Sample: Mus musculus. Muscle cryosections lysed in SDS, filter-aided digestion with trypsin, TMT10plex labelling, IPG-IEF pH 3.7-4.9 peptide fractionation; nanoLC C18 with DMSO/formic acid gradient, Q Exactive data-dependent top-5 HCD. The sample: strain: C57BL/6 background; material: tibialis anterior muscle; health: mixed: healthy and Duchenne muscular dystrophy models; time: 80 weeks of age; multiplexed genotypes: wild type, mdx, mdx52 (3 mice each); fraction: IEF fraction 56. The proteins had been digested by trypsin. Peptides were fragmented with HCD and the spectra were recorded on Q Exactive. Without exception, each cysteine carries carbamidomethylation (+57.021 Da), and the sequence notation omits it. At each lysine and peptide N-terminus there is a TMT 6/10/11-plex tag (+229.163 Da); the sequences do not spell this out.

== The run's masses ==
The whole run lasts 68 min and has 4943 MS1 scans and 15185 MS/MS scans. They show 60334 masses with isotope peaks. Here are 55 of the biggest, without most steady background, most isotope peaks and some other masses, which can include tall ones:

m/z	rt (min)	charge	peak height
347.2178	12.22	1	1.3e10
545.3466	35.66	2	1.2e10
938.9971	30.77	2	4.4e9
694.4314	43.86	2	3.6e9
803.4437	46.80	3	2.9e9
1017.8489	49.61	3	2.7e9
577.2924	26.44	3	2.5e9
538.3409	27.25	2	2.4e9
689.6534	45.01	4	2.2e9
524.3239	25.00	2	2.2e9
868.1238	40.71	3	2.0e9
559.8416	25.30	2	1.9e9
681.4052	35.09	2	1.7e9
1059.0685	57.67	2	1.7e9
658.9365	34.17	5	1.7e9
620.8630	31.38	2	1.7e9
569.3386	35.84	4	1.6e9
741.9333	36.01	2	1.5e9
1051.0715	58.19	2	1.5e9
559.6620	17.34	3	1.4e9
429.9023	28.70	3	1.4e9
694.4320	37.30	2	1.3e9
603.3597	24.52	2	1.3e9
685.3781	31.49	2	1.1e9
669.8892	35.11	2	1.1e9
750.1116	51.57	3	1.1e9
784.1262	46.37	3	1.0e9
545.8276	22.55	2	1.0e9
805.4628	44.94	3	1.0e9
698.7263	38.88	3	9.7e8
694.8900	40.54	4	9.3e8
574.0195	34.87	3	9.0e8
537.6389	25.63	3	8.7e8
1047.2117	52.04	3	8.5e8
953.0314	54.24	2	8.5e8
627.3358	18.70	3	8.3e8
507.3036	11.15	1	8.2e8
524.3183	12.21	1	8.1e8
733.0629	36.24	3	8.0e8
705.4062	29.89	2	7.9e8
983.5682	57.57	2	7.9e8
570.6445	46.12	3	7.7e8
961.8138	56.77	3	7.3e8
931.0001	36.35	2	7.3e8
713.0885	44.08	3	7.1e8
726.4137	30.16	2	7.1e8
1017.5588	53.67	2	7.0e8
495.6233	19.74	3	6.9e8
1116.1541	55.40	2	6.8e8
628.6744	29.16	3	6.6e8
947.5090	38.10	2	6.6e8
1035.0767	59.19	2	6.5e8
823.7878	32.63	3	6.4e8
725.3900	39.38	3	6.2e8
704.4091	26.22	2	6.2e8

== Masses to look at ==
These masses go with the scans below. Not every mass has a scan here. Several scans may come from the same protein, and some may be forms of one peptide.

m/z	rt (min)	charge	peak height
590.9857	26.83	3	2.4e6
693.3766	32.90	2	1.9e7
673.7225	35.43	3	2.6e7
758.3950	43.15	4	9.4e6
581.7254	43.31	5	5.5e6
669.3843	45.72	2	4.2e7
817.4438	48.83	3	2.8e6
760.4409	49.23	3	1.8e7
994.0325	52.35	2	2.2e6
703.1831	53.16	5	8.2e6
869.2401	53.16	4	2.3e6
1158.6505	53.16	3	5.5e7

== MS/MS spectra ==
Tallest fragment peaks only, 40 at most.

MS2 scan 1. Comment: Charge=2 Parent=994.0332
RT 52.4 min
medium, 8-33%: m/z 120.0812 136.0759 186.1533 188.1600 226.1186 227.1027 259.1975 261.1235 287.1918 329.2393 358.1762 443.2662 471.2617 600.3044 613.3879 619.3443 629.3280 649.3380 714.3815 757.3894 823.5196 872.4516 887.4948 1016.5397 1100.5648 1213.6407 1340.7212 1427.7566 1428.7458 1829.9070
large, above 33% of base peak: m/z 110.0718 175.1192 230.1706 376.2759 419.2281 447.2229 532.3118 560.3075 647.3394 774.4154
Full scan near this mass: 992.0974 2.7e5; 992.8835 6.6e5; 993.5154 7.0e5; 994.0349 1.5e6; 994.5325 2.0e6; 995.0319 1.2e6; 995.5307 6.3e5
Identified fragments:
* 136.0759 = immonium Y
* 175.1192 = y1
* 226.1186 = PQ internal
* 230.1706 = cleaved tag
* 259.1975 = a1
* 261.1235 = PY internal
* 287.1918 = b1
* 358.1762 = PPY internal
* 419.2281 = a2
* 447.2229 = b2
* 471.2617 = LPPY internal
* 532.3118 = a3
* 560.3075 = b3
* 600.3044 = PPYLE internal
* 619.3443 = a4
* 629.3280 = b4-H2O
* 647.3394 = b4
* 714.3815 = y12++
* 757.3894 = y6-NH3
* 774.4154 = y6
* 872.4516 = b6
* 887.4948 = y7
* 1016.5397 = y8
* 1100.5648 = b8
* 1213.6407 = b9
* 1340.7212 = y11
* 1427.7566 = y12
Possible sequences:
  GCISPQVELPPYLER 99%

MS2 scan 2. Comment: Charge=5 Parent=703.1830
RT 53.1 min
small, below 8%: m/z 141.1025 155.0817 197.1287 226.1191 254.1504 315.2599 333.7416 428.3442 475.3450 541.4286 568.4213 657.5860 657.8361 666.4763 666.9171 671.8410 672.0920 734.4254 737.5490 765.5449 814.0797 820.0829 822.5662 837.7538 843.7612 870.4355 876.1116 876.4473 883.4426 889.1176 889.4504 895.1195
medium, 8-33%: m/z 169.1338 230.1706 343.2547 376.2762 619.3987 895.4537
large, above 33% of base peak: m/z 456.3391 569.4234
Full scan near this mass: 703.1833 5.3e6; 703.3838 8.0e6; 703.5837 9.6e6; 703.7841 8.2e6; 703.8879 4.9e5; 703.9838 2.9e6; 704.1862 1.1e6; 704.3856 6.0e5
Identified fragments:
* 155.0817 = GP internal
* 169.1338 = PV-CO internal
* 197.1287 = PV internal
* 226.1191 = GPA internal
* 230.1706 = cleaved tag
* 254.1504 = PVG internal
* 315.2599 = a1
* 343.2547 = b1
* 376.2762 = y1
* 428.3442 = a2
* 456.3391 = b2
* 475.3450 = y2
* 541.4286 = a3
* 569.4234 = b3
* 619.3987 = y4
* 666.4763 = b4
* 666.9171 = y8++
* 734.4254 = y5
* 737.5490 = a5
* 765.5449 = b5
* 822.5662 = b6
Possible sequences:
  LILPVGPAGGNQM(+15.99)LEQYDKLQDGSVK with a calcium ion in place of two protons (+37.947 Da) (unlocalised) 35%
  LILPVGP(+15.99)AGGNQMLEQYDKLQDGSVK and a calcium ion in place of two protons (+37.947 Da), position not fixed by the fragments 5%

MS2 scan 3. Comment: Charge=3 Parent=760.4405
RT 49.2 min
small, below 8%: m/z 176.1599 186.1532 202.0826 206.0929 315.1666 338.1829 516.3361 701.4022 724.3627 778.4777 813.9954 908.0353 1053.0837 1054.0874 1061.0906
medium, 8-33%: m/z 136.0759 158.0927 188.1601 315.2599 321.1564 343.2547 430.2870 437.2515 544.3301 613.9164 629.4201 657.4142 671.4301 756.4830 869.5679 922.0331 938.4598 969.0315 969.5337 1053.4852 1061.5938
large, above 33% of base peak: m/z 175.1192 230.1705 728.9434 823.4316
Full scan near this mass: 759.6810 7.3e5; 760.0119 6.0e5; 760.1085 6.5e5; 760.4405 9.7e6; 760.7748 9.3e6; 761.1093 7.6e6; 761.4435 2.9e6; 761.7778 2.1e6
Identified fragments:
* 136.0759 = immonium Y
* 158.0927 = y1-NH3
* 175.1192 = y1
* 202.0826 = SN internal
* 230.1705 = cleaved tag
* 315.1666 = SNI internal
* 315.2599 = a1
* 321.1564 = y2-NH3
* 338.1829 = y2
* 343.2547 = b1
* 430.2870 = b2
* 437.2515 = y3
* 516.3361 = a3
* 544.3301 = b3
* 613.9164 = b7++
* 629.4201 = a4
* 657.4142 = b4
* 671.4301 = b8++
* 701.4022 = IKDD internal
* 724.3627 = y6
* 728.9434 = b9++
* 756.4830 = b5
* 778.4777 = b10++
* 813.9954 = b11++
* 823.4316 = y7
* 869.5679 = b6
* 922.0331 = b13++
* 938.4598 = y8
* 969.0315 = y15++
* 969.5337 = y15++ isotope
* 1053.4852 = y9
Possible sequences:
  ISNIVIKDDVASEVYR 99%

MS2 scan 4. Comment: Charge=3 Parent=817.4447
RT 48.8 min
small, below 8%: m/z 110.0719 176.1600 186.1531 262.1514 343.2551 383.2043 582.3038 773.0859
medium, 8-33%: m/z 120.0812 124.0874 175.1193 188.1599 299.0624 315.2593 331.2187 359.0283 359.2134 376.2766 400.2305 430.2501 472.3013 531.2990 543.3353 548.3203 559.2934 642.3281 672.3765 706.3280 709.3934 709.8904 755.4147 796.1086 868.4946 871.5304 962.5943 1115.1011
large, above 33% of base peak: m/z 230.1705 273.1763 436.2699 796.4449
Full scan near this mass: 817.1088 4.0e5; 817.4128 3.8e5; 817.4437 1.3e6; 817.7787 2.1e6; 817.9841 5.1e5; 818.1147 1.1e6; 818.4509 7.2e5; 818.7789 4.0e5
Identified fragments:
* 120.0812 = immonium F
* 175.1193 = y1
* 230.1705 = cleaved tag
* 331.2187 = a1
* 359.2134 = b1
* 383.2043 = y3-NH3
* 400.2305 = y3
* 430.2501 = b2
* 436.2699 = y5++
* 531.2990 = a3
* 559.2934 = b3
* 642.3281 = b4-CH4SO
* 706.3280 = b4
* 709.3934 = y11++
* 709.8904 = y11++ isotope
* 755.4147 = b5-CH4SO
* 796.1086 = precursor-CH4SO+++
* 796.4449 = precursor-CH4SO+++ isotope
* 868.4946 = b6-CH4SO
* 871.5304 = y5
Possible sequences:
  EAEM(+15.99)LLTGGFGLDKNPQR 90%

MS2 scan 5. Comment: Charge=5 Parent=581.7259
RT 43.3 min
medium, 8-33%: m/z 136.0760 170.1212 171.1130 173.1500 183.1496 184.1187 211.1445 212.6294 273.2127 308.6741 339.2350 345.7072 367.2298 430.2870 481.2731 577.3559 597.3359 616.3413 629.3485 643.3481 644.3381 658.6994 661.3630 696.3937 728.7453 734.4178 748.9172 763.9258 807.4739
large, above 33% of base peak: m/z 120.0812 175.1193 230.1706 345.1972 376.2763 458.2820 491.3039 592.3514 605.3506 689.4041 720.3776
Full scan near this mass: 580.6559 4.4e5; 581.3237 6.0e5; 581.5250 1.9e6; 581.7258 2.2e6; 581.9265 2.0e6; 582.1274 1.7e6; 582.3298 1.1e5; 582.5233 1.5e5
Identified fragments:
* 120.0812 = immonium F
* 136.0760 = immonium Y
* 183.1496 = PI-CO internal
* 211.1445 = PI internal
* 230.1706 = cleaved tag
* 345.1972 = b1
* 376.2763 = y1
* 430.2870 = a2
* 458.2820 = b2
* 491.3039 = y2
* 577.3559 = a3
* 592.3514 = y3
* 605.3506 = b3
* 658.6994 = y13+++
* 689.4041 = y4
* 696.3937 = y14+++
* 720.3776 = b4
* 728.7453 = y15+++
Possible sequences:
  DLFDPIIQ(+0.98)DRHGGYKPTDK isolated at M+1 80%
  DLFDPIIQDRHGGYKPTDK isolated at M+2 10%

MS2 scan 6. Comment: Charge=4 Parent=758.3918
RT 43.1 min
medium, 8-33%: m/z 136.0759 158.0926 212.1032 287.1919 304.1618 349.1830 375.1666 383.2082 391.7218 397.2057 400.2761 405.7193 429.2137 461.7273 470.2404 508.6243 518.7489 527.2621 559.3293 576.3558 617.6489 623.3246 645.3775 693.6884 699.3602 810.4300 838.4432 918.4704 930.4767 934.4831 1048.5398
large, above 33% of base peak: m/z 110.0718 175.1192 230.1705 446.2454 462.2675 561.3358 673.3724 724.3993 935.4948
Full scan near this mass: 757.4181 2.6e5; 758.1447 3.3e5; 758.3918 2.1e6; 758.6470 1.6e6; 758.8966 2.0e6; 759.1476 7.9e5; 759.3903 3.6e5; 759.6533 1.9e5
Identified fragments:
* 110.0718 = immonium H
* 136.0759 = immonium Y
* 158.0926 = y1-NH3
* 175.1192 = y1
* 212.1032 = PN internal
* 230.1705 = cleaved tag
* 349.1830 = y3
* 375.1666 = PNY internal
* 397.2057 = b5-NH3++
* 405.7193 = b5++
* 446.2454 = b2
* 461.7273 = b6-NH3++
* 462.2675 = y4
* 470.2404 = b6++
* 508.6243 = b9+++
* 518.7489 = b7-NH3++
* 527.2621 = b7++
* 559.3293 = b3
* 561.3358 = y5
* 623.3246 = b13+++
* 645.3775 = a4
* 673.3724 = b4
* 699.3602 = b15+++
* 724.3993 = y6
* 810.4300 = b5
* 838.4432 = y7
* 918.4704 = y8-NH3
* 934.4831 = b13++
* 935.4948 = y8
* 1048.5398 = b15++
Possible sequences:
  TDLNHENLKGGDDLDPNYVLSSR 90%

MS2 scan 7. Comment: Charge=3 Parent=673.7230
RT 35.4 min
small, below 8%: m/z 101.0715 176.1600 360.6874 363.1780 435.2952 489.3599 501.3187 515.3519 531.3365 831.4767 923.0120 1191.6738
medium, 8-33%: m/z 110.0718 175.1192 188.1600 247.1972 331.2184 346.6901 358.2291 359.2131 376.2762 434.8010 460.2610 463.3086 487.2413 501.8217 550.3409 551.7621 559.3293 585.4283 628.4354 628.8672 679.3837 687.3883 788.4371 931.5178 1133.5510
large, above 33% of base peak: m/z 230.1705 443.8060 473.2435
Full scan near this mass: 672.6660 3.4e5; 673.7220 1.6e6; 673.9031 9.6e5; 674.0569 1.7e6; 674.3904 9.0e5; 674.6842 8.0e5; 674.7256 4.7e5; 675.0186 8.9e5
Identified fragments:
* 101.0715 = immonium Q
* 175.1192 = y1
* 230.1705 = cleaved tag
* 331.2184 = a1
* 359.2131 = b1
* 435.2952 = y5-NH3++
* 443.8060 = y5++
* 460.2610 = b2
* 501.3187 = y6++
* 501.8217 = y6++ isotope
* 515.3519 = y2-NH3
* 531.3365 = a3
* 559.3293 = b3
* 628.4354 = y3-NH3
* 687.3883 = b4
* 788.4371 = b5
* 1133.5510 = b8
Possible sequences:
  ETVQTTEDQILKR 99%

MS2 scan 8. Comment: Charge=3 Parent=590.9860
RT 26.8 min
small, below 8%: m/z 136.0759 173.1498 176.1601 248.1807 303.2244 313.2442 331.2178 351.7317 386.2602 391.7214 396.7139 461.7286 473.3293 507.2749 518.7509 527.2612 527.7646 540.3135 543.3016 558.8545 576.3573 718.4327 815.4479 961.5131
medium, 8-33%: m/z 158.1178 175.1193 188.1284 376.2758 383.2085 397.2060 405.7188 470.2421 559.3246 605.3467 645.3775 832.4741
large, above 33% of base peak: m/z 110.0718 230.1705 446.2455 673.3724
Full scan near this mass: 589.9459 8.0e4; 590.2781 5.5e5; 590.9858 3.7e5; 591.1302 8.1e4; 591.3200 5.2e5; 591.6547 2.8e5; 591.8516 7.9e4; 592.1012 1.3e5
Relative to scan 6, the neutral mass is about 1259.60 Da lighter. Recurring here: that scan's b2, b3, b4, b5++, b6++ and b7++.
Identified fragments:
* 110.0718 = immonium H
* 230.1705 = cleaved tag
* 303.2244 = a1
* 331.2178 = b1
* 396.7139 = b5-H2O++
* 397.2060 = b5-NH3++
* 405.7188 = b5++
* 446.2455 = b2
* 461.7286 = b6-NH3++
* 470.2421 = b6++
* 518.7509 = b7-NH3++
* 527.2612 = b7++
* 527.7646 = b7++ isotope
* 559.3246 = b3
* 605.3467 = y4
* 645.3775 = a4
* 673.3724 = b4
* 718.4327 = y5
* 815.4479 = y6-NH3
* 832.4741 = y6
* 961.5131 = y7
Possible sequences:
  TDLNHENLKGGD 99%

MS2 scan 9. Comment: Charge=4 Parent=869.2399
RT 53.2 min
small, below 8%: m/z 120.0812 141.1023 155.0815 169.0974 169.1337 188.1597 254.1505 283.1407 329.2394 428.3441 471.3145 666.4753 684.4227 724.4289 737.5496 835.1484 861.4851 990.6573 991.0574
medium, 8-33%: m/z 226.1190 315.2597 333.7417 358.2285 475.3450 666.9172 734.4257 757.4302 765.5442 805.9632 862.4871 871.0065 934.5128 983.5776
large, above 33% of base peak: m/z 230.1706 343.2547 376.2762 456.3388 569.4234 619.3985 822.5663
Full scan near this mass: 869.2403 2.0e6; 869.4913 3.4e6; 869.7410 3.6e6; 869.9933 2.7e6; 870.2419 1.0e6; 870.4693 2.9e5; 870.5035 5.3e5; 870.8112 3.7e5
Identified fragments:
* 141.1023 = PA-CO internal
* 155.0815 = GP internal
* 169.0974 = PA internal
* 226.1190 = GPA internal
* 230.1706 = cleaved tag
* 254.1505 = PVG internal
* 283.1407 = GPAG internal
* 315.2597 = a1
* 343.2547 = b1
* 376.2762 = y1
* 428.3441 = a2
* 456.3388 = b2
* 475.3450 = y2
* 569.4234 = b3
* 619.3985 = y4
* 666.4753 = b4
* 666.9172 = y8++
* 724.4289 = y9++
* 734.4257 = y5
* 737.5496 = a5
* 765.5442 = b5
* 805.9632 = y10++
* 822.5663 = b6
* 861.4851 = y11-NH3++
* 862.4871 = y6
* 934.5128 = y12++
* 990.6573 = b8
* 991.0574 = y13++
Possible sequences:
  LILPVGPAGGNQM(+15.99)LEQYDKLQDGSVK 99%

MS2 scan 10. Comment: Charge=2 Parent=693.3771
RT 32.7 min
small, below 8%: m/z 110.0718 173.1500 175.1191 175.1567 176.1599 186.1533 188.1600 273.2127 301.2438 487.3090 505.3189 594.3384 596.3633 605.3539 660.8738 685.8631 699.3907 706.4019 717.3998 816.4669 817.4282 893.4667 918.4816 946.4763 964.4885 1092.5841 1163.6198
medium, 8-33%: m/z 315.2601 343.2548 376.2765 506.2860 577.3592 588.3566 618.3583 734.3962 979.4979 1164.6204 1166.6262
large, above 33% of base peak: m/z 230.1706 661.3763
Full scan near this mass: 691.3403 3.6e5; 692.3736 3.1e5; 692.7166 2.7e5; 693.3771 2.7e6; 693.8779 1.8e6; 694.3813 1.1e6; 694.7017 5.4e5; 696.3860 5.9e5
Identified fragments:
* 230.1706 = cleaved tag
* 315.2601 = a1
* 343.2548 = b1
* 376.2765 = y1
* 487.3090 = y2-H2O
* 505.3189 = y2
* 506.2860 = b2
* 577.3592 = a3
* 588.3566 = y3-CH4SO
* 605.3539 = b3
* 661.3763 = precursor-CH4SO++
* 706.4019 = a4
* 717.3998 = y4-CH4SO
* 734.3962 = b4
* 816.4669 = y5-CH4SO
* 817.4282 = b5-CH4SO
* 946.4763 = b6-CH4SO
* 979.4979 = y6-CH4SO
Possible sequences:
  LM(+31.99)VEM(+15.99)EK 90%

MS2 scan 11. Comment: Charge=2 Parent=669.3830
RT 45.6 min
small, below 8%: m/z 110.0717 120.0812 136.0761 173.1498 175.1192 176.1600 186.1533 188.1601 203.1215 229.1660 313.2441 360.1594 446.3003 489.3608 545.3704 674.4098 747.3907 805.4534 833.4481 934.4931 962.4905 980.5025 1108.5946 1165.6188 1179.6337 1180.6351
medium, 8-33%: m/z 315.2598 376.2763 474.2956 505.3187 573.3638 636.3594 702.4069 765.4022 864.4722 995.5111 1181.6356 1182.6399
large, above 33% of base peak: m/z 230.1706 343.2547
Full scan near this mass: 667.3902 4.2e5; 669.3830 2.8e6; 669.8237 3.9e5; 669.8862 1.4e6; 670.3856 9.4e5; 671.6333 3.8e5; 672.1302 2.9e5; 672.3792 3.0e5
Compared with scan 10, this peptide measures about 47.99 Da lighter. The peaks in common include that scan's b1, y1 and y2.
Identified fragments:
* 230.1706 = cleaved tag
* 315.2598 = a1
* 343.2547 = b1
* 360.1594 = MVE internal
* 376.2763 = y1
* 446.3003 = a2
* 474.2956 = b2
* 505.3187 = y2
* 545.3704 = a3
* 573.3638 = b3
* 636.3594 = y3
* 674.4098 = a4
* 702.4069 = b4
* 747.3907 = y4-H2O
* 765.4022 = y4
* 805.4534 = a5
* 833.4481 = b5
* 864.4722 = y5
* 934.4931 = a6
* 962.4905 = b6
* 995.5111 = y6
Possible sequences:
  LMVEMEK 99%

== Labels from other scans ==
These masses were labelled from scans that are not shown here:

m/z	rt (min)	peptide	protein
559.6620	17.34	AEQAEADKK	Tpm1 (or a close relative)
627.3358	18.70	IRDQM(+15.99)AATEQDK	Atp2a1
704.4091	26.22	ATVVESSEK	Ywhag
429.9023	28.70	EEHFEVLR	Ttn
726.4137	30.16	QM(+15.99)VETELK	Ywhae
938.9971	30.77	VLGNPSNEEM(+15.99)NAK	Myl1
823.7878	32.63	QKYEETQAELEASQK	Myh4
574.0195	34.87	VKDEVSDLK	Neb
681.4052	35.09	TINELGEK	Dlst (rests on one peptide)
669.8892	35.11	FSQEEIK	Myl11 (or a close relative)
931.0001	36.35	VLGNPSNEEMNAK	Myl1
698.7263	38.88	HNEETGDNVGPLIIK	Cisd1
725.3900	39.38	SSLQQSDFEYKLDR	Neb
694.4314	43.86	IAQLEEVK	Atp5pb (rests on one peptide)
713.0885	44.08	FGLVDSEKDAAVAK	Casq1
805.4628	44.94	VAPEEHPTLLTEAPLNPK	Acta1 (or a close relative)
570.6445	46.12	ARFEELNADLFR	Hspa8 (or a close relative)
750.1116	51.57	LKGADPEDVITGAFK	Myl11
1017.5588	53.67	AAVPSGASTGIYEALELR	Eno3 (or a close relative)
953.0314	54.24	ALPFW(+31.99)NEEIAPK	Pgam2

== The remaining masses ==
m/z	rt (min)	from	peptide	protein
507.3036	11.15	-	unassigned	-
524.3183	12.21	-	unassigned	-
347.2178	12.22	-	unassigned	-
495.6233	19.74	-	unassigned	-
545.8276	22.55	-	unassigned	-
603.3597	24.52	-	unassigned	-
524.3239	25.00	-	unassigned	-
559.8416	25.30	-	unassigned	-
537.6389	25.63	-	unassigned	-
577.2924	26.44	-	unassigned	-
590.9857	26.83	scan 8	TDLNHENLKGGD	Ckm
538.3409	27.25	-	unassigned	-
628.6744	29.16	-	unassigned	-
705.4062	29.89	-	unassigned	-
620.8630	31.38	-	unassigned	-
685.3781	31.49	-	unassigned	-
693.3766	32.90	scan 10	LM(+31.99)VEM(+15.99)EK	Ckm
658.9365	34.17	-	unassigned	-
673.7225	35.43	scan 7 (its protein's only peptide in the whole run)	ETVQTTEDQILKR	Vcl (rests on one peptide)
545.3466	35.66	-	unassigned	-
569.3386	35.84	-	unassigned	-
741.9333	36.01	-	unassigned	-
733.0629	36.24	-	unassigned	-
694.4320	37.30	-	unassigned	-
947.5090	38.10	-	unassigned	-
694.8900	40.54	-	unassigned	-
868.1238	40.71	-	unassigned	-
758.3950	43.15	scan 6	TDLNHENLKGGDDLDPNYVLSSR	Ckm
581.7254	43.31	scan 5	DLFDPIIQ(+0.98)DRHGGYKPTDK isolated at M+1 (uncertain)	Ckm
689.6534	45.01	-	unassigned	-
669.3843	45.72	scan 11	LMVEMEK	Ckm
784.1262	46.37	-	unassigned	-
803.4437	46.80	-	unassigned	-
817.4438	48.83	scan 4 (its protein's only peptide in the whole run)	EAEM(+15.99)LLTGGFGLDKNPQR	Eef2k (rests on one peptide)
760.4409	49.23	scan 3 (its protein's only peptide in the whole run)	ISNIVIKDDVASEVYR	Pigs (rests on one peptide)
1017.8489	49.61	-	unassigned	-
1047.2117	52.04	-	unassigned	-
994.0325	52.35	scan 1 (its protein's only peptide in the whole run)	GCISPQVELPPYLER	Wdtc1 (rests on one peptide)
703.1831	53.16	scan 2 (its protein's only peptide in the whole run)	LILPVGPAGGNQM(+15.99)LEQYDKLQDGSVK with a calcium ion in place of two protons (+37.947 Da); the site is not settled (only a guess)	Pcmt1, if the peptide is right (rests on one peptide)
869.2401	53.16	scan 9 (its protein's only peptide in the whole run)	LILPVGPAGGNQM(+15.99)LEQYDKLQDGSVK	Pcmt1 (rests on one peptide)
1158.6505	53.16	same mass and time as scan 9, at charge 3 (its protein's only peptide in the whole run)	LILPVGPAGGNQM(+15.99)LEQYDKLQDGSVK	Pcmt1 (rests on one peptide)
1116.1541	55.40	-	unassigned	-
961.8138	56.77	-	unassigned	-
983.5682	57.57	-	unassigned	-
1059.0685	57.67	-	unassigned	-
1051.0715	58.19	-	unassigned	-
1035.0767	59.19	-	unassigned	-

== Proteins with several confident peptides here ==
- Scans 5, 6, 8, 10 and 11: 4 peptides of Creatine kinase M-type (Ckm, P07310). These scans cover residues 87-105, 108-130 and 359-365 of its 381 residues.